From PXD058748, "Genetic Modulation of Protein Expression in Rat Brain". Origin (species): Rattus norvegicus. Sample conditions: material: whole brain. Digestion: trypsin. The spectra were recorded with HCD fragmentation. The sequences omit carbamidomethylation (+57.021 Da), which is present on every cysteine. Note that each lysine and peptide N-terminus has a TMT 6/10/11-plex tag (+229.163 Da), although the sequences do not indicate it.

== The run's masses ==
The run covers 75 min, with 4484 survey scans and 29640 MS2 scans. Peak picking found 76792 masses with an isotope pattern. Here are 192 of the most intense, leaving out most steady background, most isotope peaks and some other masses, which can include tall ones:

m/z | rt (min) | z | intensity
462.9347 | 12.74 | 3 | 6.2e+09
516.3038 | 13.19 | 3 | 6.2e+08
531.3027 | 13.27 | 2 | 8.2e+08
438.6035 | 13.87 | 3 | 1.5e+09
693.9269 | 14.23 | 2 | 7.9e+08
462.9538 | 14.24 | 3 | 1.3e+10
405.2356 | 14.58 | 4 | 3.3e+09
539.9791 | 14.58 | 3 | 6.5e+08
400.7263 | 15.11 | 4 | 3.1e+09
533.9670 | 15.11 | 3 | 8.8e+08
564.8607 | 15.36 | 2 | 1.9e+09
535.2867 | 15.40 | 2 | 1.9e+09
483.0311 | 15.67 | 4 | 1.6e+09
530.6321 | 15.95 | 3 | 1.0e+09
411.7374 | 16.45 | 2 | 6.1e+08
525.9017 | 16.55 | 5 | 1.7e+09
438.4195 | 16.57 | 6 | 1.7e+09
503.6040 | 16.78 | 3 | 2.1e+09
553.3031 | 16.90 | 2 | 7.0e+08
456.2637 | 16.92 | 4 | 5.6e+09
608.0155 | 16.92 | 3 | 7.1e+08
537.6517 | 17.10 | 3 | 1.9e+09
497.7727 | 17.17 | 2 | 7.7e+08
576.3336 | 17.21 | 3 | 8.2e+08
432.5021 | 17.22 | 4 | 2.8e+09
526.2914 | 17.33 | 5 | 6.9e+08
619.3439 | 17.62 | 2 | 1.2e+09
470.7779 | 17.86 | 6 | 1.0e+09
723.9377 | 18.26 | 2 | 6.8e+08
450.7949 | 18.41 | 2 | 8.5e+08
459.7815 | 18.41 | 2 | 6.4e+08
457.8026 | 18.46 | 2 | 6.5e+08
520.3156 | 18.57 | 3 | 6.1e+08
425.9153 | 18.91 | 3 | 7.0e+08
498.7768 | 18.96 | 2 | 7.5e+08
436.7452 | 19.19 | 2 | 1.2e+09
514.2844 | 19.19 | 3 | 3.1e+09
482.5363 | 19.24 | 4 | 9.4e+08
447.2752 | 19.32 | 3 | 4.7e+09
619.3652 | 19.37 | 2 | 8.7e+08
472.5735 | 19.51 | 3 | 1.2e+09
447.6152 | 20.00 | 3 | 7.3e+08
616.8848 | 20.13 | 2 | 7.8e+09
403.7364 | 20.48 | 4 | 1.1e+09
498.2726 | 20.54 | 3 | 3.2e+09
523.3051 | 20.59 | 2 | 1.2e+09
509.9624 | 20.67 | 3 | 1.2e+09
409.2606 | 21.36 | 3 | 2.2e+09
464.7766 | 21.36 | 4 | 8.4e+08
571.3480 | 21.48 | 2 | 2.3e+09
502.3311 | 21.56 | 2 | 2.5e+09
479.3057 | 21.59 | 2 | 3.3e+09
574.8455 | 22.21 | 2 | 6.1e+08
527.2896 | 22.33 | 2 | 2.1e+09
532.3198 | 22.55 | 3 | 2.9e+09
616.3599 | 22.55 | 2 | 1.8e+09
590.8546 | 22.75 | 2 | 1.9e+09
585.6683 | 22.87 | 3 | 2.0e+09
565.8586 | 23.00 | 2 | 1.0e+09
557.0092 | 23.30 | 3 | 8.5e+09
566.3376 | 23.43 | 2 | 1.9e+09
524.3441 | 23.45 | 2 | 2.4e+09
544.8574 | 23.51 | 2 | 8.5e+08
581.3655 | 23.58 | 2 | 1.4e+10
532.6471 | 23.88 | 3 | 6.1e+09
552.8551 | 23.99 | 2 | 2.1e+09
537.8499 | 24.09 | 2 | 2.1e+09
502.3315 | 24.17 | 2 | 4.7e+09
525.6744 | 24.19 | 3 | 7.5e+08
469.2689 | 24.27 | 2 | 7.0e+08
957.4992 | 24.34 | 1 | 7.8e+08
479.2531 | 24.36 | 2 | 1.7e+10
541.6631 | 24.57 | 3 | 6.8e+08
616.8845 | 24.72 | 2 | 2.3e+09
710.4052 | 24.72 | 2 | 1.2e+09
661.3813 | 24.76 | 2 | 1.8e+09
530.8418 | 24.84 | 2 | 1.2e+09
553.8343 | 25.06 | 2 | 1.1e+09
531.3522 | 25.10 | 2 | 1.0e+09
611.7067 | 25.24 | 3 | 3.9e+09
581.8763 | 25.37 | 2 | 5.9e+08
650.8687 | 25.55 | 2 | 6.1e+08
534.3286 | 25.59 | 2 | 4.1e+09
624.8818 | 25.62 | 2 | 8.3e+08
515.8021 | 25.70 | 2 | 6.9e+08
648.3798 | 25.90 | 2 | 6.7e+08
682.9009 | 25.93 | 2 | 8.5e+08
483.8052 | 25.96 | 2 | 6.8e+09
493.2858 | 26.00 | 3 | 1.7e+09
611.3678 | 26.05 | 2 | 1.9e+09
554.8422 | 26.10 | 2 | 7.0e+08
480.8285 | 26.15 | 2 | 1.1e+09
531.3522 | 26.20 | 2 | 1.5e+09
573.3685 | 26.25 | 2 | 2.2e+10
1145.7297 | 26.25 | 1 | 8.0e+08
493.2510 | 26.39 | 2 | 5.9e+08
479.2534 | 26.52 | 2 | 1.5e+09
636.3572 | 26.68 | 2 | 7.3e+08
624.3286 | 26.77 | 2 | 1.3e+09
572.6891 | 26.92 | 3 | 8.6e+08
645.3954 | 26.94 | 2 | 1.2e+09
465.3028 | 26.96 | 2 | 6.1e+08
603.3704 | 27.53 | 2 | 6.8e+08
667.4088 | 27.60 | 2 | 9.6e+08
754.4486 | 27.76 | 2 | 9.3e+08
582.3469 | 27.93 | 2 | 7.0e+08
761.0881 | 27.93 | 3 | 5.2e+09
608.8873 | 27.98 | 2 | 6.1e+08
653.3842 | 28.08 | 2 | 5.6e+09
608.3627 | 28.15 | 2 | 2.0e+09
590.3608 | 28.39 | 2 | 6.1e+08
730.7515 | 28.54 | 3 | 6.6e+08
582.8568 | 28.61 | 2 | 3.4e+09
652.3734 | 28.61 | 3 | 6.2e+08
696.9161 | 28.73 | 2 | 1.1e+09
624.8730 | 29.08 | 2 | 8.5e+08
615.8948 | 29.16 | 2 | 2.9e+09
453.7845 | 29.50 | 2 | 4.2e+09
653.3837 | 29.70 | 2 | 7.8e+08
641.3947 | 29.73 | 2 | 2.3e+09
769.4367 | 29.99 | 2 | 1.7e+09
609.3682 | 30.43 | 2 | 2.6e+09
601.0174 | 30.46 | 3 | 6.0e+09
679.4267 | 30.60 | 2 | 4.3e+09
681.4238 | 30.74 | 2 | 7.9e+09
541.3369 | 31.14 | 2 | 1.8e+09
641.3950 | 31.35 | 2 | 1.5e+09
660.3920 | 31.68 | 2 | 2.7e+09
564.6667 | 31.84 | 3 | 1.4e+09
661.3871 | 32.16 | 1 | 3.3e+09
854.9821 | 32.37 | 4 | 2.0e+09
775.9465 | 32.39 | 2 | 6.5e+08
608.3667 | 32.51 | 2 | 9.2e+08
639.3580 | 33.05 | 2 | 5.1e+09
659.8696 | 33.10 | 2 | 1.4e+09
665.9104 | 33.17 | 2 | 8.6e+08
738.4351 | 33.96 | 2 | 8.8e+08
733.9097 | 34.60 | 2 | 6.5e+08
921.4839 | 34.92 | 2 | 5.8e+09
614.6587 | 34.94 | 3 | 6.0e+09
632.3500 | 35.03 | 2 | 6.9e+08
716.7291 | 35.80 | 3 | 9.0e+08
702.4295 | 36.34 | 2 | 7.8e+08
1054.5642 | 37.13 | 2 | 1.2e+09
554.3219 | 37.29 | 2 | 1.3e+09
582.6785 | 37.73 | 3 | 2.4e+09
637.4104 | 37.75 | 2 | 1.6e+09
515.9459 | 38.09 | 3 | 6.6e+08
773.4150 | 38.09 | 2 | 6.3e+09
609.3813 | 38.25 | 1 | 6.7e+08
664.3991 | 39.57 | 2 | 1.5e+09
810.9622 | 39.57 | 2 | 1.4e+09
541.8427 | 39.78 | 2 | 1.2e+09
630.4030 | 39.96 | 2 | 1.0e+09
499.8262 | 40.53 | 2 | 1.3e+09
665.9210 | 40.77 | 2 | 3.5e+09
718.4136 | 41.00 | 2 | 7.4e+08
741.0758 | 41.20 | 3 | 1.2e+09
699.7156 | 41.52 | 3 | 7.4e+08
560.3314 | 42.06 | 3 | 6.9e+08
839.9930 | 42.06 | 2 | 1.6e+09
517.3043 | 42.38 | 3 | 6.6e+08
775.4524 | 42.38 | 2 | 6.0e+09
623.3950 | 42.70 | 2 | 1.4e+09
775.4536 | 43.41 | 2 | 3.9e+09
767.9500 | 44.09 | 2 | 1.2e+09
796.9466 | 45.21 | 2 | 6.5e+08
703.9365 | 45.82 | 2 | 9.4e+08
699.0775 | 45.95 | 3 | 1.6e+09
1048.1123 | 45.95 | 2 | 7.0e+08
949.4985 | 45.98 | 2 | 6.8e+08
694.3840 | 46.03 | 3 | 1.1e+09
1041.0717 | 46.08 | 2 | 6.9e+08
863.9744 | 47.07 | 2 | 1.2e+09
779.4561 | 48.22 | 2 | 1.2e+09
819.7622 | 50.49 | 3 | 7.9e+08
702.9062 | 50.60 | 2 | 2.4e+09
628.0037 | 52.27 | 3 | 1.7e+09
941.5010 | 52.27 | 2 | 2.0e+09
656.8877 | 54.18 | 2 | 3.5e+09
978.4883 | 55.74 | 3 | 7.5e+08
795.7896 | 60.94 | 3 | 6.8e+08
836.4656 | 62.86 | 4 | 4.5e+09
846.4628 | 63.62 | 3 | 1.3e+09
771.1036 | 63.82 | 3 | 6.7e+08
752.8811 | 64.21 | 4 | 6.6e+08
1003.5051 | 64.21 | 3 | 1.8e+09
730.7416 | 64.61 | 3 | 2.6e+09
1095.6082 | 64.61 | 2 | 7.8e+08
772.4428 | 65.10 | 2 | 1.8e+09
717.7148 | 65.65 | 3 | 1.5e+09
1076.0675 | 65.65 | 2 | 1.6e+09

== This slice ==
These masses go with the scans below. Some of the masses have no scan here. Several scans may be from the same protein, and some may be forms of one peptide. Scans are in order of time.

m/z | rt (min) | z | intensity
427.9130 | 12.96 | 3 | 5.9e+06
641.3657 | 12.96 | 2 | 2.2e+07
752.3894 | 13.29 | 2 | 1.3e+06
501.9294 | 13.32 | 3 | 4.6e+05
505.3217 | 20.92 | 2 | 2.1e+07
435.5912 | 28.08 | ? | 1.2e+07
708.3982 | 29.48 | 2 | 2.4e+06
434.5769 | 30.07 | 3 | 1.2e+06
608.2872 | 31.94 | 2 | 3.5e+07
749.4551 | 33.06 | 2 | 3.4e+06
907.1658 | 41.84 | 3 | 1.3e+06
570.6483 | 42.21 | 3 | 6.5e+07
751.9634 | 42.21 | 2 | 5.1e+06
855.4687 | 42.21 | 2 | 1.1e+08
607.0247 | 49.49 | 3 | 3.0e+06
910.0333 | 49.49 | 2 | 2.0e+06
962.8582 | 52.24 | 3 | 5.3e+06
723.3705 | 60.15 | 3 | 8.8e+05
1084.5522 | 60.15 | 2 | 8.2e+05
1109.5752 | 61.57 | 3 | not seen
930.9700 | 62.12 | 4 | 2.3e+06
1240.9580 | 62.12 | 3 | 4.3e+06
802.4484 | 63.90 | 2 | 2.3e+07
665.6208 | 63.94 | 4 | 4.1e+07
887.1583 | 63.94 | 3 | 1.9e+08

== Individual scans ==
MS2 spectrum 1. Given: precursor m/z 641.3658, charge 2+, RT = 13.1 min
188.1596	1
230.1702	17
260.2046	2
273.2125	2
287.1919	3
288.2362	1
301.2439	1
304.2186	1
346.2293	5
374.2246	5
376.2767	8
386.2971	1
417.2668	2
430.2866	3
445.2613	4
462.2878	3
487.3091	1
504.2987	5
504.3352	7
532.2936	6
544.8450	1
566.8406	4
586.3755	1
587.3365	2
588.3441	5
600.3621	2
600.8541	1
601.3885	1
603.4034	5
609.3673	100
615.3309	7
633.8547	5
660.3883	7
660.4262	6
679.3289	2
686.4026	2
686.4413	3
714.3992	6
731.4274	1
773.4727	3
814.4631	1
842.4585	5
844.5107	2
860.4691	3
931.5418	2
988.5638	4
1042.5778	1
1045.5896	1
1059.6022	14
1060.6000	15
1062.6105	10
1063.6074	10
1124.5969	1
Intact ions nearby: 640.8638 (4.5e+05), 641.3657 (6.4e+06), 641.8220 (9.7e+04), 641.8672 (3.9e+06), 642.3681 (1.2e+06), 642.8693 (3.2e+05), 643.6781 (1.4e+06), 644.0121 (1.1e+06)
Peak identities:
mz,ion
609.3673,p-CH4SO++
230.1702,tag ion
376.2767,y1+
615.3309,b5-CH4SO+
504.3352,y2+
714.3992,b6-CH4SO+
532.2936,b4+
504.2987,a4+
842.4585,b7-CH4SO+
603.4034,y3+
346.2293,a2+
374.2246,b2+
445.2613,b3+
773.4727,y5-CH4SO+
686.4413,y4-CH4SO+
287.1919,b1+
417.2668,a3+
844.5107,y6-CH4SO+
931.5418,y7-CH4SO+
679.3289,b5+
586.3755,y3-NH3+
487.3091,y2-NH3+
Candidate: GSASM(+15.99)VQK
Probability correct: 99%

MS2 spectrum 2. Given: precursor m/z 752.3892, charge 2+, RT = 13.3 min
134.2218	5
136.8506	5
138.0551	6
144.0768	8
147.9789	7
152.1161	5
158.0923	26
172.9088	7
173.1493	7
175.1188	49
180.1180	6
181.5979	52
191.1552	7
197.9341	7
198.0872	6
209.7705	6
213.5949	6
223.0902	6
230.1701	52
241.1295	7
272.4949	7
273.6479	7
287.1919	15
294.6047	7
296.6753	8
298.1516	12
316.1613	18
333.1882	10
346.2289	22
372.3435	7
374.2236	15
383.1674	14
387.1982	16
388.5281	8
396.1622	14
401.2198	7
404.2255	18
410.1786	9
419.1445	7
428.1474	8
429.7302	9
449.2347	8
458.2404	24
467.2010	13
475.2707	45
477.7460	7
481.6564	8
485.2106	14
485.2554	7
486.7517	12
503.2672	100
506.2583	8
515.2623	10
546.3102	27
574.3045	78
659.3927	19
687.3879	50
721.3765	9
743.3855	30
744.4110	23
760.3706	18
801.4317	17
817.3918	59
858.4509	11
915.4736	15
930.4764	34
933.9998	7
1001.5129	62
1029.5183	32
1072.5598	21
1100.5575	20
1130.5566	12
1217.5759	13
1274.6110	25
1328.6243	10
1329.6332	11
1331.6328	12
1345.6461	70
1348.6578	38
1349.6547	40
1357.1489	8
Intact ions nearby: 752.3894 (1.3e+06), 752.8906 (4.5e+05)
Peak identities:
mz,ion
503.2672,b3+
574.3045,b4+
1001.5129,y13+
817.3918,y11+
230.1701,tag ion
687.3879,b5+
175.1188,y1+
930.4764,y12+
1029.5183,b11+
743.3855,p-H2O++
546.3102,a4+
158.0923,y1-NH3+
458.2404,y5-NH3+
744.4110,b6+
346.2289,a2+
1072.5598,a12+
1100.5575,b12+
659.3927,a5+
404.2255,y4+
760.3706,y10+
316.1613,y3-NH3+
801.4317,b7+
387.1982,y4-NH3+
287.1919,b1+
915.4736,b9+
374.2236,b2+
1130.5566,y14+
858.4509,b8+
333.1882,y3+
515.2623,y6-NH3+
485.2554,b3-H2O+
Candidate: GSEALGGGGGGAAGTR
Probability correct: 99%

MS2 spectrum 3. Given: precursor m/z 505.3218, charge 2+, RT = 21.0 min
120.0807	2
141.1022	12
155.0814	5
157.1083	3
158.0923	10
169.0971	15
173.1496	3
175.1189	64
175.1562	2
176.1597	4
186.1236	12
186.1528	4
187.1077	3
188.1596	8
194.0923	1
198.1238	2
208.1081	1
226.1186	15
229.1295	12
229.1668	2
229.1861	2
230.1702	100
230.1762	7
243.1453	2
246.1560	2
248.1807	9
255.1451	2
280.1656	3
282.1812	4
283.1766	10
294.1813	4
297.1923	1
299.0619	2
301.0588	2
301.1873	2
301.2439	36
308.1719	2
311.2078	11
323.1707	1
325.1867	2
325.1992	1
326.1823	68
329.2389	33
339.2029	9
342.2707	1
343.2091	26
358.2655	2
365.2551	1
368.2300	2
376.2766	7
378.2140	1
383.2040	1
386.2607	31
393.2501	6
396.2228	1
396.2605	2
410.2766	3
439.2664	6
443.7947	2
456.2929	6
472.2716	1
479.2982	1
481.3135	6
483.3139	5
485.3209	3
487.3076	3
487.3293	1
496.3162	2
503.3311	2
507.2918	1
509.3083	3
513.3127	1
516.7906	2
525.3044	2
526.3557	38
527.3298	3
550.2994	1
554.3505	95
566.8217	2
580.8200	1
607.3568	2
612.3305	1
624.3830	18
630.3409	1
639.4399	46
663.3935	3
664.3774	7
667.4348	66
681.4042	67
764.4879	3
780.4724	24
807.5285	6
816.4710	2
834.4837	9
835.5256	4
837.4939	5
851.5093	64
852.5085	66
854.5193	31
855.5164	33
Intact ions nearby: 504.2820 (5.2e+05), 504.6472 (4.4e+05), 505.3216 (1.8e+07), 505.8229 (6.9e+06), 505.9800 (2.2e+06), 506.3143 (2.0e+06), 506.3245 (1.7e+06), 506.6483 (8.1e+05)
Peak identities:
mz,ion
230.1702,tag ion
554.3505,b4+
326.1823,y3-NH3+
681.4042,y7+
667.4348,b5+
175.1189,y1+
639.4399,a5+
526.3557,a4+
301.2439,a1+
329.2389,b1+
386.2607,b2+
343.2091,y3+
624.3830,y6+
226.1186,int(GPA)
169.0971,int(PA)
141.1022,int(PA-CO)
229.1295,y2-NH3+
158.0923,y1-NH3+
339.2029,int(GPAL)
664.3774,y7-NH3+
456.2929,y4+
439.2664,y4-NH3+
807.5285,a7+
483.3139,b3+
155.0814,int(GP)
835.5256,b7+
282.1812,int(PAL)
764.4879,b6+
157.1083,y1-H2O+
527.3298,y5+
607.3568,y6-NH3+
358.2655,a2+
496.3162,p-H2O++
246.1560,y2+
325.1992,y3-H2O+
Candidate: VGPALPAR
Probability correct: 99%

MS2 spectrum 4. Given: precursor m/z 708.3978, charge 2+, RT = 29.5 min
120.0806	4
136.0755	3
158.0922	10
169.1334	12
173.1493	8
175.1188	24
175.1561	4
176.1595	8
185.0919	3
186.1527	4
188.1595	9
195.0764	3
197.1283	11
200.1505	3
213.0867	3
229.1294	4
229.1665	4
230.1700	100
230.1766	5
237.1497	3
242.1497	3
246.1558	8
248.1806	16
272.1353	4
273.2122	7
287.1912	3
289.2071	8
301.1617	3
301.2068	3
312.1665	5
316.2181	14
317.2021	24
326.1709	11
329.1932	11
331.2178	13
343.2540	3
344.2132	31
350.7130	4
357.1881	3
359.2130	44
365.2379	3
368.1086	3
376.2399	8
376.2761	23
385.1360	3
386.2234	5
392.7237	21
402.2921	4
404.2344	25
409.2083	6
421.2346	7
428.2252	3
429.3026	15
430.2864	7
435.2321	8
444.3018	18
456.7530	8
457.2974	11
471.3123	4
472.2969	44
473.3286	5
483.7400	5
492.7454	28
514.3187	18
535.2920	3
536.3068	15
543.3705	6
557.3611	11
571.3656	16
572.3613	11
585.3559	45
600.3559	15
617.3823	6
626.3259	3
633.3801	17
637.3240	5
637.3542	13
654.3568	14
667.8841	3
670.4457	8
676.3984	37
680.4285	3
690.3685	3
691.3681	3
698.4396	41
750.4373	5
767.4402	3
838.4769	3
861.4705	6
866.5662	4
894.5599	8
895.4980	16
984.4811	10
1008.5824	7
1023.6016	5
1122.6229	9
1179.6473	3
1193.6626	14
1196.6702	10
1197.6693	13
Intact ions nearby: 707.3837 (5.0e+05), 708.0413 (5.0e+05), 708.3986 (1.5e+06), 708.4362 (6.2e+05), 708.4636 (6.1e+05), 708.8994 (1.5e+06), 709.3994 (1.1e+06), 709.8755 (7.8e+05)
Peak identities:
mz,ion
230.1700,tag ion
585.3559,b4+
698.4396,b5+
676.3984,p-CH4SO++
344.2132,b1+
175.1188,y1+
514.3187,b3+
895.4980,y9-CH4SO+
429.3026,a2+
654.3568,y6-CH4SO+
316.2181,a1+
329.1932,y3-CH4SO+
557.3611,a4+
457.2974,b2+
326.1709,int(PVE)
158.0922,y1-NH3+
894.5599,b7+
670.4457,a5+
246.1558,y2+
1008.5824,y10-CH4SO+
1023.6016,b8+
229.1294,y2-NH3+
866.5662,a7+
767.4402,y7-CH4SO+
838.4769,y8-CH4SO+
242.1497,int(IGA)
680.4285,b5-H2O+
Candidate: NIGALPVEM(+15.99)AR
Probability correct: 99%

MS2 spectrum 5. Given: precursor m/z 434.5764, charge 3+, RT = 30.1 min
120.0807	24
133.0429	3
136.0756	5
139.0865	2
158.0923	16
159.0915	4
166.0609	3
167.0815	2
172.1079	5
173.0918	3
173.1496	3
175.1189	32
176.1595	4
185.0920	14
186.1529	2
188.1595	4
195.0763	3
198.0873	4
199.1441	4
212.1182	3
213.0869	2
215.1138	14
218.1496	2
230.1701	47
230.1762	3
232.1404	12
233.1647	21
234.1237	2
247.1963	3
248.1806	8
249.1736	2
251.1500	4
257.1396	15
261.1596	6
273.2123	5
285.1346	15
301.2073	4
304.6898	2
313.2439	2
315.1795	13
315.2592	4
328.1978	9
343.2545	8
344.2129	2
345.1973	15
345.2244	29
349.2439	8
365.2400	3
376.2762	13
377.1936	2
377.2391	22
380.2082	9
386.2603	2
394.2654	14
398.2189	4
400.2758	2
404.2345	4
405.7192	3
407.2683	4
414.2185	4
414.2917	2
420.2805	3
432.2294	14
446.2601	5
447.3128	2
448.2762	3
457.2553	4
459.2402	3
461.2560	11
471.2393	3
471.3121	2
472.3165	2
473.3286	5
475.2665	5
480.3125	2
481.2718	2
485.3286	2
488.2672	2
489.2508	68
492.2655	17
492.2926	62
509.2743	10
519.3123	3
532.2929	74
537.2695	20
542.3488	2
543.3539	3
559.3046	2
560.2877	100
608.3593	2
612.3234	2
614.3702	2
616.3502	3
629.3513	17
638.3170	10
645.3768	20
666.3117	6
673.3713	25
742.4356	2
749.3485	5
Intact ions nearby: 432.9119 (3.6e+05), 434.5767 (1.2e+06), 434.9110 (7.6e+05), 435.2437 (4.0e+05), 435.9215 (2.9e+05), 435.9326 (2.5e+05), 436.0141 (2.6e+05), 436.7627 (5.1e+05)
Peak identities:
mz,ion
560.2877,b4+
532.2929,a4+
489.2508,b3+
492.2926,y4+
230.1701,tag ion
175.1189,y1+
345.2244,y3+
673.3713,b5+
120.0807,imm(F)
233.1647,int(FL-CO)
645.3768,a5+
629.3513,y5+
158.0923,y1-NH3+
285.1346,int(HF)
345.1973,b1+
257.1396,int(HF-CO)
432.2294,b2+
215.1138,y2-NH3+
315.1795,y5++
232.1404,y2+
461.2560,a3+
328.1978,y3-NH3+
261.1596,int(FL)
475.2665,y4-NH3+
251.1500,int(LH)
404.2345,a2+
414.2185,b2-H2O+
398.2189,int(LHF)
405.7192,b6++
471.2393,b3-H2O+
742.4356,y6+
612.3234,y5-NH3+
Candidate: DSGALHFLGR
Probability correct: 99%

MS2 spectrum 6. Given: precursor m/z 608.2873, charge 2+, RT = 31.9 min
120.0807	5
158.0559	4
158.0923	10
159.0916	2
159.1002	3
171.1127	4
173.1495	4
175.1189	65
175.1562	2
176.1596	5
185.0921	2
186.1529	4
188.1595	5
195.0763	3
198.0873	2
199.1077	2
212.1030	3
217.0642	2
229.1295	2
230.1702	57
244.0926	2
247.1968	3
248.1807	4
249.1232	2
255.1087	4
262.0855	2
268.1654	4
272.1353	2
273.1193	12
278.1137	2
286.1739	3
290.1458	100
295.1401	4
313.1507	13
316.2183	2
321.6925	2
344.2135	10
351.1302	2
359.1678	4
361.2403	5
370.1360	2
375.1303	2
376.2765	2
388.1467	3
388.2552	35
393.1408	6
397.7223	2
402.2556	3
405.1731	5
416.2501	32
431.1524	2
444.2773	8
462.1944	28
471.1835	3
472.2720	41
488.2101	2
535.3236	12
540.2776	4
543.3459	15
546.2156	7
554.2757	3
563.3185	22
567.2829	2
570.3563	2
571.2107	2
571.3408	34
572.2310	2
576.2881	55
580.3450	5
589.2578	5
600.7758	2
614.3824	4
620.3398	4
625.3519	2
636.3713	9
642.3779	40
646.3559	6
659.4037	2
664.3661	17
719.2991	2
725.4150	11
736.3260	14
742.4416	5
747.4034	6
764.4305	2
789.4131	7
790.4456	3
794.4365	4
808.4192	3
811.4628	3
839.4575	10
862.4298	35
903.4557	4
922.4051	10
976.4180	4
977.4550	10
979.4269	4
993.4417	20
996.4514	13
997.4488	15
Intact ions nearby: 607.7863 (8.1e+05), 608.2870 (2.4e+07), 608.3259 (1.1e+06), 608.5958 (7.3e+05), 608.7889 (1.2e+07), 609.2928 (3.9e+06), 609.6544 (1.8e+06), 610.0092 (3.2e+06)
Peak identities:
mz,ion
290.1458,y2+
175.1189,y1+
230.1702,tag ion
576.2881,p-CH4SO++
388.2552,a1+
862.4298,b5-CH4SO+
416.2501,b1+
563.3185,b2+
664.3661,b3+
736.3260,y6-CH4SO+
273.1193,y2-NH3+
535.3236,a2+
158.0923,y1-NH3+
977.4550,b6-CH4SO+
636.3713,a3+
747.4034,b4-CH4SO+
646.3559,b3-H2O+
405.1731,y3+
120.0807,imm(F)
589.2578,y5-CH4SO+
388.1467,y3-NH3+
488.2101,y4-CH4SO+
159.0916,imm(W)
272.1353,y2-H2O+
Candidate: WFTM(+15.99)DDR
Probability correct: 99%

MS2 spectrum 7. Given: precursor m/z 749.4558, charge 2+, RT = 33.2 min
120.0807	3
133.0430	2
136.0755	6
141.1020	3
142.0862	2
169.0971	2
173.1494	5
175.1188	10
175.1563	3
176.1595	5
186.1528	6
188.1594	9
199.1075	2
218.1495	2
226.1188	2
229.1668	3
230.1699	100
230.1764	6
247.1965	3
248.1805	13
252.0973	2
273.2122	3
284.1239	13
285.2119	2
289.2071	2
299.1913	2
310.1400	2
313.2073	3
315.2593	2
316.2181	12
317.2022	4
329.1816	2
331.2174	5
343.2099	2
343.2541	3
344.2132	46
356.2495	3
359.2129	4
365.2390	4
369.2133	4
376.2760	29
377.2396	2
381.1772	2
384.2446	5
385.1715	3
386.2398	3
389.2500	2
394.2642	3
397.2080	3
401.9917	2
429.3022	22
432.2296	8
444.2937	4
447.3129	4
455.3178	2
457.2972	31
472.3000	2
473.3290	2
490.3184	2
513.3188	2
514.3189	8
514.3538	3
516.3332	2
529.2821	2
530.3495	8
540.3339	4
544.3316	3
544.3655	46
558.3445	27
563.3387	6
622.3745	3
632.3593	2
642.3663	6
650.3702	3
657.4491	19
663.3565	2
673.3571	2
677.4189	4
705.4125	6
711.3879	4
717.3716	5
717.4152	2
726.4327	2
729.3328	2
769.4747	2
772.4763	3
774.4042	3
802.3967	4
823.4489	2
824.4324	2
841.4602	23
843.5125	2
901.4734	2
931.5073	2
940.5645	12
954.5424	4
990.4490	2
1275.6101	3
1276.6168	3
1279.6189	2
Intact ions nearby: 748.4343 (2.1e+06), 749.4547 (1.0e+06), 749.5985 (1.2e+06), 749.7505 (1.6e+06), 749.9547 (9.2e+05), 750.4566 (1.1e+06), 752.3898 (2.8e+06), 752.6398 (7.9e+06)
Peak identities:
mz,ion
230.1699,tag ion
344.2132,b1+
544.3655,y3+
457.2972,b2+
376.2760,y1+
558.3445,b3+
841.4602,b6+
429.3022,a2+
657.4491,y4+
284.1239,int(PAD)
316.2181,a1+
940.5645,y7+
530.3495,a3+
540.3339,b3-H2O+
954.5424,b7+
447.3129,y2+
141.1020,int(PA-CO)
397.2080,int(PADL)
772.4763,y5+
385.1715,int(TPAD)
823.4489,b6-H2O+
169.0971,int(PA)
824.4324,b6-NH3+
726.4327,b5+
843.5125,y6+
199.1075,int(TP)
Candidate: NLTPADLPAK
Probability correct: 99%

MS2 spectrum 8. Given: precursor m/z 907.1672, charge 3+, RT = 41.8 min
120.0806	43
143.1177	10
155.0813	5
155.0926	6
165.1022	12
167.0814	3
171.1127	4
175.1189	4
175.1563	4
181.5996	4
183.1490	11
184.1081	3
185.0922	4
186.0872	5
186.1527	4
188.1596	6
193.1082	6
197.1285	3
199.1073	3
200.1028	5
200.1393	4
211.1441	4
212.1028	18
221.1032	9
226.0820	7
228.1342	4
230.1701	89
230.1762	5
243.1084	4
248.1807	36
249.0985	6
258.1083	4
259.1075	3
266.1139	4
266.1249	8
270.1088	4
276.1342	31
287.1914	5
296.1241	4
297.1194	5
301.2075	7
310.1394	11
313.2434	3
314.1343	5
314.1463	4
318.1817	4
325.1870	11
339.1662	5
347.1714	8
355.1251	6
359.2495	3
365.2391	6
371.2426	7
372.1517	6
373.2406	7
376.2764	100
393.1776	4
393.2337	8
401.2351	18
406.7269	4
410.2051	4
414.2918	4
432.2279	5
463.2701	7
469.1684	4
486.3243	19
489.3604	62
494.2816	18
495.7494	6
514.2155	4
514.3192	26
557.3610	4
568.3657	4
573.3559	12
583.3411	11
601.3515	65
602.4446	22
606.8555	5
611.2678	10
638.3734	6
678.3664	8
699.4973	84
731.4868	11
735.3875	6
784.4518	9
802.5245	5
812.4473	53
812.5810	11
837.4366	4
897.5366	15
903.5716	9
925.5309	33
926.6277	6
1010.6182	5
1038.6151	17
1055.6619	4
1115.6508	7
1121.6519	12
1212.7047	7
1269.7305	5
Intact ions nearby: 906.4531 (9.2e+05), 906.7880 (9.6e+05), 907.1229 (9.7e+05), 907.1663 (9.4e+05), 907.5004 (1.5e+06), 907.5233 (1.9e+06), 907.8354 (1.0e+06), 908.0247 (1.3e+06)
Peak identities:
mz,ion
376.2764,y1+
230.1701,tag ion
601.3515,b4+
489.3604,y2+
812.4473,b6+
925.5309,b7+
514.3192,b3+
602.4446,y3+
486.3243,a3+
401.2351,b2+
1038.6151,b8+
897.5366,a7+
1121.6519,b9-CH4SO+
573.3559,a4+
325.1870,int(PNL)
731.4868,y4+
310.1394,int(PPD)
583.3411,b4-H2O+
611.2678,int(PPDTAE)
784.4518,a6+
903.5716,y6+
373.2406,a2+
1115.6508,y8+
1212.7047,y9+
1010.6182,a8+
287.1914,b1+
802.5245,y5+
1269.7305,y10+
606.8555,y9++
314.1343,int(PDT)
296.1241,int(PDT-H2O)
514.2155,int(PDTAE)
359.2495,y1-NH3+
Candidate: GNLSPNLLM(+15.99)HQGPPDTAELIK
Probability correct: 99%

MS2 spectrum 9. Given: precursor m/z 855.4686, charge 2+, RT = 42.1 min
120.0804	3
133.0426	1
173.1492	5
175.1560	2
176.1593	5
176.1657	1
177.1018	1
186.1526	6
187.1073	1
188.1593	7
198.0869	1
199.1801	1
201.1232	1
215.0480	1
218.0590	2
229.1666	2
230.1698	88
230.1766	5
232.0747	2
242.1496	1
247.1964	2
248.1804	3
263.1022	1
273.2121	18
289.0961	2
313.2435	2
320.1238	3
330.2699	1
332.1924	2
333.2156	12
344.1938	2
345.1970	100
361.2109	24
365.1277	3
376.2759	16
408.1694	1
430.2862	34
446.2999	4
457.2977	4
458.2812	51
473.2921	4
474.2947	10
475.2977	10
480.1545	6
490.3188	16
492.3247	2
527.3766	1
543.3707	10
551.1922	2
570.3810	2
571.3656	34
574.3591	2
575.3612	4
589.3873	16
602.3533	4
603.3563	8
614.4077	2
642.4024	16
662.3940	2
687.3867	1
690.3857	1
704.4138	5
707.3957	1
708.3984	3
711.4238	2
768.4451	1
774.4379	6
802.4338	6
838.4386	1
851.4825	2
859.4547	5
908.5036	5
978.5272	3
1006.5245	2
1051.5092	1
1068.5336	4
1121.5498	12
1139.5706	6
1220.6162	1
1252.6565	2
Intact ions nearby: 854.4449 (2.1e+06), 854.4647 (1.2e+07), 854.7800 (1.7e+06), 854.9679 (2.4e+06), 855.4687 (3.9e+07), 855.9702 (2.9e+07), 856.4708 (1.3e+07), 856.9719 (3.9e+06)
Peak identities:
mz,ion
345.1970,b1+
230.1698,tag ion
458.2812,b2+
430.2862,a2+
571.3656,b3+
376.2759,y1+
490.3188,y2+
642.4024,b4+
589.3873,y3+
1121.5498,b8+
543.3707,a3+
1139.5706,y8+
480.1545,int(CGFD)
774.4379,a5+
802.4338,b5+
908.5036,y6+
704.4138,y4+
859.4547,b6+
1068.5336,y7+
473.2921,y2-NH3+
365.1277,int(CGF)
978.5272,a7+
120.0804,imm(F)
320.1238,int(GFD)
614.4077,a4+
851.4825,y5+
232.0747,int(AC)
218.0590,int(CG)
1252.6565,y9+
289.0961,int(ACG)
1006.5245,b7+
687.3867,y4-NH3+
1220.6162,b9+
263.1022,int(FD)
1051.5092,y7-NH3+
133.0426,imm(C(cam))
Candidate: DIIACGFDVNK
Probability correct: 99%

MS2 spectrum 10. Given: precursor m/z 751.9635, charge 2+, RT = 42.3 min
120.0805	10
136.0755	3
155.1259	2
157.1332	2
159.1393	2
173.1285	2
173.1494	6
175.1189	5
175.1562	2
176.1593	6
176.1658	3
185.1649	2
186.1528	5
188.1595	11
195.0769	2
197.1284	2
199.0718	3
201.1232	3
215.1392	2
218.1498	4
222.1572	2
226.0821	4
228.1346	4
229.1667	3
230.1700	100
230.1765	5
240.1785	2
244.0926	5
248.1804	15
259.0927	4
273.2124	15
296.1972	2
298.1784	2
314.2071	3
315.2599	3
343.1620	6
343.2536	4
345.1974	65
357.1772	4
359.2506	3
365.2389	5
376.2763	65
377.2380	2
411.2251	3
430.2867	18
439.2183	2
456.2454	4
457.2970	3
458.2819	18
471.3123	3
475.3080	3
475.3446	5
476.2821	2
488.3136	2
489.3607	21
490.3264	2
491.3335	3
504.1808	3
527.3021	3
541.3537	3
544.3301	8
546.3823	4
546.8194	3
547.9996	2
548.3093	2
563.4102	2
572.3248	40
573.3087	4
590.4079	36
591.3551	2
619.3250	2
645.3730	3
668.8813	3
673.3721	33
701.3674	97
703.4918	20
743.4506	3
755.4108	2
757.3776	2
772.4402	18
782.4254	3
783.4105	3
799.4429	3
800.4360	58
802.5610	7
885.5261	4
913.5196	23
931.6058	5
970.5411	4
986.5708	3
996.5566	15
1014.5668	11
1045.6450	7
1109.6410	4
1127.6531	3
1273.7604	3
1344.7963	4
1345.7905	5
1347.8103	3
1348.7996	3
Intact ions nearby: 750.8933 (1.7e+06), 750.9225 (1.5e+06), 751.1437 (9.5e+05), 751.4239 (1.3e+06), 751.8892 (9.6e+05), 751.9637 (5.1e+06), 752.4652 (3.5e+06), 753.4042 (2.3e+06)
Peak identities:
mz,ion
230.1700,tag ion
701.3674,b4+
376.2763,y1+
345.1974,b1+
800.4360,b5+
572.3248,b3+
590.4079,y3+
673.3721,a4+
913.5196,b6+
489.3607,y2+
703.4918,y4+
430.2867,a2+
772.4402,a5+
458.2819,b2+
996.5566,b7-H2O+
1014.5668,b7+
544.3301,a3+
802.5610,y5+
1045.6450,y7+
343.1620,int(NEV)
244.0926,int(NE)
931.6058,y6+
456.2454,int(LNEV)
885.5261,a6+
228.1346,int(LN)
1109.6410,b8-H2O+
226.0821,int(NE-H2O)
357.1772,int(LNE)
359.2506,y1-NH3+
743.4506,p-NH3++
314.2071,int(VIT)
1127.6531,b8+
986.5708,a7+
783.4105,b5-NH3+
782.4254,b5-H2O+
457.2970,y6-H2O++
215.1392,int(IT)
296.1972,int(VIT-H2O)
197.1284,int(IT-H2O)
Candidate: DLNEVITIK
Probability correct: 99%

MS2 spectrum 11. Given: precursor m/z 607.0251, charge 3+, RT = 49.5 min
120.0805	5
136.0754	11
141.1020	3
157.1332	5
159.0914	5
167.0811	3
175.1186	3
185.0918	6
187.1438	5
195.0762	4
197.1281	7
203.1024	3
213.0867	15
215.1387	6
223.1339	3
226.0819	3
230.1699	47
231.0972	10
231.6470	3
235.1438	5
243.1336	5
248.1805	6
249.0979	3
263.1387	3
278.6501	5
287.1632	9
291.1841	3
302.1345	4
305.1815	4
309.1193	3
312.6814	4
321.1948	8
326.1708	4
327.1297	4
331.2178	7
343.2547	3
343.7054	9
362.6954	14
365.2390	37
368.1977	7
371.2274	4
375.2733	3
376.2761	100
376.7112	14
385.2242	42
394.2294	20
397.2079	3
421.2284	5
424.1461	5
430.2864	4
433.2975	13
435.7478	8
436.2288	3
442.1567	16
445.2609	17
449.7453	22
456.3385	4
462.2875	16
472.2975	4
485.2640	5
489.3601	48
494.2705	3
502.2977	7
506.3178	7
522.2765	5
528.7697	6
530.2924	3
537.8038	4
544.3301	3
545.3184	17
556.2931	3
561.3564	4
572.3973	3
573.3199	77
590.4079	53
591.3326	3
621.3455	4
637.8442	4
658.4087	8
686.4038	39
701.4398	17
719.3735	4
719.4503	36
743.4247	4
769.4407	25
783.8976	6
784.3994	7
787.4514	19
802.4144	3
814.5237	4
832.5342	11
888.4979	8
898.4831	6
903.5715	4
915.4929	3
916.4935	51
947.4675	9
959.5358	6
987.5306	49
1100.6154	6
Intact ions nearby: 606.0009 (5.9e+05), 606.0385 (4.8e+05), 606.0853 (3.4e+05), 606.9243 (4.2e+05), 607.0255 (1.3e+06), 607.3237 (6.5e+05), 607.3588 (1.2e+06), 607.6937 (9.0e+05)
Peak identities:
mz,ion
376.2761,y1+
573.3199,b3+
590.4079,y3+
916.4935,b6+
987.5306,b7+
489.3601,y2+
230.1699,tag ion
686.4038,b4+
719.4503,y4+
769.4407,b5-H2O+
787.4514,b5+
701.4398,y4-H2O+
445.2609,b2+
213.0867,int(TE-H2O)
832.5342,y5+
231.0972,int(TE)
888.4979,a6+
658.4087,a4+
331.2178,b1+
197.1281,int(LT-H2O)
898.4831,b6-H2O+
959.5358,a7+
215.1387,int(LT)
1100.6154,b8+
243.1336,int(LE)
187.1438,int(LT-CO)
903.5715,y6+
814.5237,y5-H2O+
302.1345,int(TEA)
556.2931,b3-NH3+
203.1024,int(TE-CO)
572.3973,y3-H2O+
Candidate: TNQLTEALETIK
Probability correct: 99%

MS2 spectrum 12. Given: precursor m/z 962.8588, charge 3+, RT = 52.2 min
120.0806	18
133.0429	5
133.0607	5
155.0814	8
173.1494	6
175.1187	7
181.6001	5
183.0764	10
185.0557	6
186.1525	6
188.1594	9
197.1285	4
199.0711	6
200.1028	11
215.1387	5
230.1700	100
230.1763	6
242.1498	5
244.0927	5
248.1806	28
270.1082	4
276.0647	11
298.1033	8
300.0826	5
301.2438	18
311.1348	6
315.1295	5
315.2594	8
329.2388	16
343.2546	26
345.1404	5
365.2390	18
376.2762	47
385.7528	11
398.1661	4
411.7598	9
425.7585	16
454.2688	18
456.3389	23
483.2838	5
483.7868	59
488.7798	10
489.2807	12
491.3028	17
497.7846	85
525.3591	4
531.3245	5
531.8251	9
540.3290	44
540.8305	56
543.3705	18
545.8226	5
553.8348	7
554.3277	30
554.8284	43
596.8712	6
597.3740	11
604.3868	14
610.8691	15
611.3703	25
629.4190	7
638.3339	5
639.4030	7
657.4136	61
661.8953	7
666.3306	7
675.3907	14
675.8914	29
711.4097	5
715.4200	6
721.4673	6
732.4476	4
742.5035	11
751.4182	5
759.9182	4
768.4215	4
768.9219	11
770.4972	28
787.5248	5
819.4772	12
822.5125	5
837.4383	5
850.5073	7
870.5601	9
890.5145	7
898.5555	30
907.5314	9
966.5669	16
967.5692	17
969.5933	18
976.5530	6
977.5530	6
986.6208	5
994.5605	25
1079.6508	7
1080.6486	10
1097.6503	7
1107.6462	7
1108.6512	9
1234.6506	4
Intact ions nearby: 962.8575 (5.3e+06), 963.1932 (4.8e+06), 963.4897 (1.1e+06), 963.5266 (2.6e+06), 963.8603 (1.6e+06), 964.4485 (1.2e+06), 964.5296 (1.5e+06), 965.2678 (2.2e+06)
Peak identities:
mz,ion
230.1700,tag ion
657.4136,b4+
376.2762,y1+
898.5555,b6+
770.4972,b5+
343.2546,b1+
456.3389,b2+
969.5933,b7+
543.3705,b3+
491.3028,y2+
604.3868,y3+
819.4772,y5+
742.5035,a5+
870.5601,a6+
315.2594,a1+
639.4030,b4-H2O+
1097.6503,b8+
629.4190,a4+
890.5145,y6+
1079.6508,b8-H2O+
715.4200,y4-NH3+
345.1404,int(QSE)
315.1295,int(DQA)
1234.6506,y9+
732.4476,y4+
525.3591,b3-H2O+
Candidate: LISNLQAQLDQAQSEQASQLDK
Probability correct: 99%

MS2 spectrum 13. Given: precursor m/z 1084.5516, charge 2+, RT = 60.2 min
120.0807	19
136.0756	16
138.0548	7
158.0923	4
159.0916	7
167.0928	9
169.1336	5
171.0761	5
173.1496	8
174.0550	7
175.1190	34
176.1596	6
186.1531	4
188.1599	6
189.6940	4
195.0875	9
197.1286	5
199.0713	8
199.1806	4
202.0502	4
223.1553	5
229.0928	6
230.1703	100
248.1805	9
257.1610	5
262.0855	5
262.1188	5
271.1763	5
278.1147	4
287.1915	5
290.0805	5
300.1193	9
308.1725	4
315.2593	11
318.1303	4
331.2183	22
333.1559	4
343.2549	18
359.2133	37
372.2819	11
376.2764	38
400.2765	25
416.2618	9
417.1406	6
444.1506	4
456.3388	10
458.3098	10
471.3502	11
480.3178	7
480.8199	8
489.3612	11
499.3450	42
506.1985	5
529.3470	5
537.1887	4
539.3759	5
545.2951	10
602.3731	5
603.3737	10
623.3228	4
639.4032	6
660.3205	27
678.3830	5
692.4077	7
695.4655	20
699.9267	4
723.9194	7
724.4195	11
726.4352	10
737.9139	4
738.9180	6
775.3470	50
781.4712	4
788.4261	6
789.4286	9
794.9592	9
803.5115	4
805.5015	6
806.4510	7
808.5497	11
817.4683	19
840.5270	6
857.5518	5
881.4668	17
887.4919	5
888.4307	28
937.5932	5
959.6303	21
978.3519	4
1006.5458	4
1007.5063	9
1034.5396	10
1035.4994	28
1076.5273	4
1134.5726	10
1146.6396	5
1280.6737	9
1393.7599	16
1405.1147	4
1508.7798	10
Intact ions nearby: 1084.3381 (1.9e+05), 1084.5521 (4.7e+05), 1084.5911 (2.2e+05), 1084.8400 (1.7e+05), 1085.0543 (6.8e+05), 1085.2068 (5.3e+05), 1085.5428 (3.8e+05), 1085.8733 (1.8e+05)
Peak identities:
mz,ion
230.1703,tag ion
775.3470,b4+
359.2133,b1+
175.1190,y1+
1035.4994,b6+
888.4307,b5+
660.3205,b3+
331.2183,a1+
120.0807,imm(F)
1393.7599,y12+
136.0756,imm(Y)
1508.7798,y13+
1134.5726,b7+
545.2951,b2+
1034.5396,y9+
1280.6737,y11+
416.2618,y4+
789.4286,y7-NH3+
1007.5063,a6+
806.4510,y7+
692.4077,y6+
159.0916,imm(W)
417.1406,int(WDD)
257.1610,y2-NH3+
506.1985,int(NNNY)
529.3470,y5+
158.0923,y1-NH3+
Candidate: EWDDLFVNNNYLAAVR
Probability correct: 99%

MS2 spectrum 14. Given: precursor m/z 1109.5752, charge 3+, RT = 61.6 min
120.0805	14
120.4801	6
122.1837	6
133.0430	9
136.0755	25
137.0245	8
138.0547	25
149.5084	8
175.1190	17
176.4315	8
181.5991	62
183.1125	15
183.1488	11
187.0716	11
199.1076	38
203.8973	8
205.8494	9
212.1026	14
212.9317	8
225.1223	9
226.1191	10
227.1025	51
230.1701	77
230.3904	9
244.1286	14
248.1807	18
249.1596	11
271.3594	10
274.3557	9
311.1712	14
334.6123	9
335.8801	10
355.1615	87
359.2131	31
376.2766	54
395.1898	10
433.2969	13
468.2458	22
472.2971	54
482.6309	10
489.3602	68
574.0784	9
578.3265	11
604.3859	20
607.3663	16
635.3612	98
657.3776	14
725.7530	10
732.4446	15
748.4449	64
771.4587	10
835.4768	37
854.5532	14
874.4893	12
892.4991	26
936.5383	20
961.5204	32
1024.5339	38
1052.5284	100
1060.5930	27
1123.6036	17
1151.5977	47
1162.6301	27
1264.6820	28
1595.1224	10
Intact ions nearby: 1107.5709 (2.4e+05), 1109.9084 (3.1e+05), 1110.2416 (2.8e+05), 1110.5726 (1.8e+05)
Peak identities:
mz,ion
1052.5284,b7+
635.3612,b3+
355.1615,int(PEQ)
230.1701,tag ion
489.3602,y2+
748.4449,b4+
472.2971,b2+
376.2766,y1+
227.1025,int(PE)
1151.5977,b8+
199.1076,int(PE-CO)
1024.5339,a7+
835.4768,b5+
359.2131,b1+
1264.6820,b9+
1162.6301,y8+
892.4991,b6+
136.0755,imm(Y)
468.2458,int(LPEQ)
604.3859,y3+
936.5383,y6+
1123.6036,a8+
607.3663,a3+
732.4446,y4+
120.0805,imm(F)
874.4893,b6-H2O+
187.0716,int(EG)
226.1191,int(QP)
133.0430,imm(C(cam))
Candidate: ELYLSGCVLPEQLSSMQPEGFQDLK
Probability correct: 99%

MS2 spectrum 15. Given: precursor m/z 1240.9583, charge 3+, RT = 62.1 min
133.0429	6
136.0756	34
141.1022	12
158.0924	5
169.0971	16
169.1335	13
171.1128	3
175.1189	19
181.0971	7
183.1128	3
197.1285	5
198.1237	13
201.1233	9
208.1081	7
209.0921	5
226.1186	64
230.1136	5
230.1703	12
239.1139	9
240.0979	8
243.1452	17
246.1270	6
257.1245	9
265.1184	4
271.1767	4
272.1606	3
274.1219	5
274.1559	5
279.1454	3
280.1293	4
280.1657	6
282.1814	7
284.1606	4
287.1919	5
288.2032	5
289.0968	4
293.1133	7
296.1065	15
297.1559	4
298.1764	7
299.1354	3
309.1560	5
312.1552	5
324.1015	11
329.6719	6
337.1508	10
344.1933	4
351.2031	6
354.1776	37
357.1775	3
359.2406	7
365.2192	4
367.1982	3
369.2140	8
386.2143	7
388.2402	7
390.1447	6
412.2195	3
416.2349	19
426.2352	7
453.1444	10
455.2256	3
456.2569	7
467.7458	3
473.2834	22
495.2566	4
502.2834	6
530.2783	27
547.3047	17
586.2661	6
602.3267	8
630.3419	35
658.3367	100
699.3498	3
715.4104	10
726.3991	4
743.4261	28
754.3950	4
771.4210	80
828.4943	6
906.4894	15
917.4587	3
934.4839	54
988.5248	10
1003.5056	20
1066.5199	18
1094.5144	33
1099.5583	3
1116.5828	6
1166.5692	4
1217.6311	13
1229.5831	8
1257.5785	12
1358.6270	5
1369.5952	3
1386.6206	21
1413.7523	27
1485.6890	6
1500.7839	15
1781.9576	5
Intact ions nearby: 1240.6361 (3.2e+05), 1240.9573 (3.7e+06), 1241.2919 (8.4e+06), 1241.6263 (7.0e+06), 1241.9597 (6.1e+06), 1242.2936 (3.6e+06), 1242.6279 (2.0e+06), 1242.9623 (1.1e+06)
Peak identities:
mz,ion
658.3367,b4+
771.4210,b5+
226.1186,int(PQ)
934.4839,b6+
354.1776,int(PQQ)
630.3419,a4+
136.0756,imm(Y)
1094.5144,b7+
743.4261,a5+
530.2783,b3+
1413.7523,y12+
473.2834,y4+
1386.6206,b9+
175.1189,y1+
416.2349,b2+
1066.5199,a7+
169.0971,int(PA)
906.4894,a6+
1500.7839,y13+
296.1065,int(YC-CO)
169.1335,int(PV-CO)
1217.6311,y10+
198.1237,int(PQ-CO)
1257.5785,b8+
230.1703,tag ion
141.1022,int(PA-CO)
324.1015,int(YC)
453.1444,int(CYE)
715.4104,y6+
988.5248,y8+
257.1245,int(QQ)
201.1233,int(VT)
1229.5831,a8+
369.2140,int(PALS)
602.3267,y5+
456.2569,y4-NH3+
388.2402,a2+
426.2352,int(VTPQ)
282.1814,int(PAL)
293.1133,int(YE)
298.1764,int(VTP)
359.2406,y3+
586.2661,int(PVTQC)
390.1447,int(TQC)
1116.5828,y9+
133.0429,imm(C(cam))
246.1270,int(CI-CO)
828.4943,y7+
280.1657,int(VTP-H2O)
502.2834,a3+
1485.6890,b10+
1358.6270,a9+
197.1285,int(PV)
287.1919,b1+
230.1136,int(TQ)
158.0924,y1-NH3+
288.2032,y2+
274.1219,int(CI)
1781.9576,y16+
271.1767,y2-NH3+
754.3950,b5-NH3+
265.1184,int(YE-CO)
297.1559,int(QPA)
284.1606,int(SPV)
289.0968,int(QC)
357.1775,int(LEN)
272.1606,int(ALS)
1099.5583,y9-NH3+
917.4587,b6-NH3+
455.2256,int(TPQQ)
699.3498,int(PVTQCI)
183.1128,int(VT-H2O)
1369.5952,b9-NH3+
Candidate: GENQLYCYEVTPQQPALSPVTQCILENALR
Probability correct: 99%

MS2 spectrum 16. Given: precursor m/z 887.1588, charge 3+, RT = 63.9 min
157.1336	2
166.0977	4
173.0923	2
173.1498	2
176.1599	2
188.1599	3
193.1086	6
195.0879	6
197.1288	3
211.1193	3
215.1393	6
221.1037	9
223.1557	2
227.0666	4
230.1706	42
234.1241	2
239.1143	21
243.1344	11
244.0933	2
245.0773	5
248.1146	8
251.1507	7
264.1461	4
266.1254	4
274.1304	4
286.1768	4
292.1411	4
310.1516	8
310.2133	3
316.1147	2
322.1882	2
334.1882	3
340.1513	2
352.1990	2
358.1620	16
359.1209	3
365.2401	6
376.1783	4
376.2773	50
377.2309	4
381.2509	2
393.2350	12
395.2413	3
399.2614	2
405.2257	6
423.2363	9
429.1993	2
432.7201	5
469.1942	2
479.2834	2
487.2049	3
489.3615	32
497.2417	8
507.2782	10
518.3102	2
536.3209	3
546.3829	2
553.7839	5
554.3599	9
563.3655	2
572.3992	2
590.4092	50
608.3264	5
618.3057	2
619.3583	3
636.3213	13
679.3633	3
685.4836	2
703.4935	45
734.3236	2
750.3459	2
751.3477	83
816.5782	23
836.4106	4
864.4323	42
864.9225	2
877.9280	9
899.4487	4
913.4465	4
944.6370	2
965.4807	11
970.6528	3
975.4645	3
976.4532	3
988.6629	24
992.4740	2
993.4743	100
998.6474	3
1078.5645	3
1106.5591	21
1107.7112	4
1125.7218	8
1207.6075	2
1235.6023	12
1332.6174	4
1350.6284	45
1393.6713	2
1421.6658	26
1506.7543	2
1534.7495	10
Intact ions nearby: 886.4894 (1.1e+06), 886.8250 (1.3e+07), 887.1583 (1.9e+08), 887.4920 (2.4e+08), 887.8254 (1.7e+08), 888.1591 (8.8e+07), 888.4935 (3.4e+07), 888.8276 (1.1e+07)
Peak identities:
mz,ion
993.4743,b6+
751.3477,b4+
590.4092,y3+
376.2773,y1+
703.4935,y4+
1350.6284,b9+
230.1706,tag ion
864.4323,b5+
489.3615,y2+
1421.6658,b10+
988.6629,y7+
816.5782,y5+
239.1143,int(HT)
1106.5591,b7+
358.1620,int(EDL)
636.3213,b3+
393.2350,b1+
1235.6023,b8+
965.4807,a6+
243.1344,int(LE)
507.2782,b2+
1534.7495,b11+
554.3599,y8-H2O++
877.9280,b13-H2O++
221.1037,int(HT-H2O)
423.2363,int(AIHT)
1125.7218,y8+
310.1516,int(HTA)
251.1507,int(IH)
365.2401,a1+
215.1393,int(LT)
608.3264,a3+
245.0773,int(ED)
292.1411,int(HTA-H2O)
836.4106,b12++
286.1768,int(TAI)
913.4465,b14-H2O++
227.0666,int(ED-H2O)
1107.7112,y8-H2O+
1332.6174,b9-H2O+
970.6528,y7-H2O+
197.1288,int(LT-H2O)
211.1193,int(HT-CO)
975.4645,b6-H2O+
1078.5645,a7+
359.1209,int(NED)
976.4532,b6-NH3+
487.2049,int(EDLE)
334.1882,int(IHT-H2O)
322.1882,int(AIH)
572.3992,y3-H2O+
685.4836,y4-H2O+
1393.6713,a10+
399.2614,int(TAIL)
223.1557,int(IH-CO)
618.3057,b3-H2O+
173.0923,int(TA)
352.1990,int(IHT)
316.1147,int(EDA)
429.1993,int(LEDA)
244.0933,int(NE)
1506.7543,a11+
734.3236,b4-NH3+
479.2834,a2+
563.3655,y8++
340.1513,int(EDL-H2O)
1207.6075,a8+
Candidate: YNEDLELEDAIHTAILTLK
Probability correct: 99%

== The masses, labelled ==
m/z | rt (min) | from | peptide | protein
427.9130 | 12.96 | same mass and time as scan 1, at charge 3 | GSASM(+15.99)VQK | Czib
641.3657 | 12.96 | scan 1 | GSASM(+15.99)VQK | Czib
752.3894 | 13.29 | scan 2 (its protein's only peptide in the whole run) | GSEALGGGGGGAAGTR | Slc6a11 (rests on one peptide)
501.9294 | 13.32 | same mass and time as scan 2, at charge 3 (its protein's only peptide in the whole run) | GSEALGGGGGGAAGTR | Slc6a11 (rests on one peptide)
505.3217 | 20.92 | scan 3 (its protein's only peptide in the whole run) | VGPALPAR | Hcn2 (rests on one peptide)
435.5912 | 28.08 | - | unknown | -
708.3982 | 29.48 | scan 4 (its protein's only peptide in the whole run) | NIGALPVEM(+15.99)AR | Mast1 (rests on one peptide)
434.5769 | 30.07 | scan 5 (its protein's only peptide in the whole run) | DSGALHFLGR | Agt (rests on one peptide)
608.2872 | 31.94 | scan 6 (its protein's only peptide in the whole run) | WFTM(+15.99)DDR | Adap1 (rests on one peptide)
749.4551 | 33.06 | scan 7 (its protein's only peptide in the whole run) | NLTPADLPAK | Smug1 (rests on one peptide)
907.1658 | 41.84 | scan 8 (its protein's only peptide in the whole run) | GNLSPNLLM(+15.99)HQGPPDTAELIK | Kgd4 (rests on one peptide)
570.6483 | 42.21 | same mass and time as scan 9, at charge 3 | DIIACGFDVNK | Wars1
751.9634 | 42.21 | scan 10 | DLNEVITIK | Golgb1
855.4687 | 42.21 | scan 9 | DIIACGFDVNK | Wars1
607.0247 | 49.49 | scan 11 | TNQLTEALETIK | Golgb1
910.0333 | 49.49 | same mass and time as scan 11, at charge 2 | TNQLTEALETIK | Golgb1
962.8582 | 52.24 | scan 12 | LISNLQAQLDQAQSEQASQLDK | Golgb1
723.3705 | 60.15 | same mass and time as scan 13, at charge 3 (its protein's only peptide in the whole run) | EWDDLFVNNNYLAAVR | Tbc1d5 (rests on one peptide)
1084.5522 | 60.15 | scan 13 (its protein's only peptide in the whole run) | EWDDLFVNNNYLAAVR | Tbc1d5 (rests on one peptide)
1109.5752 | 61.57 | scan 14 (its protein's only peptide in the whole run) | ELYLSGCVLPEQLSSMQPEGFQDLK | Lrrc8b (rests on one peptide)
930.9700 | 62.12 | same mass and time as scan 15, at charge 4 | GENQLYCYEVTPQQPALSPVTQCILENALR | Coro7
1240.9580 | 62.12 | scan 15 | GENQLYCYEVTPQQPALSPVTQCILENALR | Coro7
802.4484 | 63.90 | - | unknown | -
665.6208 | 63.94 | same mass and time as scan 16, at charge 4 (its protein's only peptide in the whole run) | YNEDLELEDAIHTAILTLK | Psma2 (rests on one peptide)
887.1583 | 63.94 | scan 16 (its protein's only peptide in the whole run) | YNEDLELEDAIHTAILTLK | Psma2 (rests on one peptide)

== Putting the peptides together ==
- Scans 10, 11 and 12: 3 peptides of Golgin B1 (Golgb1, G3V6A8). These scans cover residues 157-178, 2415-2426 and 2516-2524 of its 3228 residues.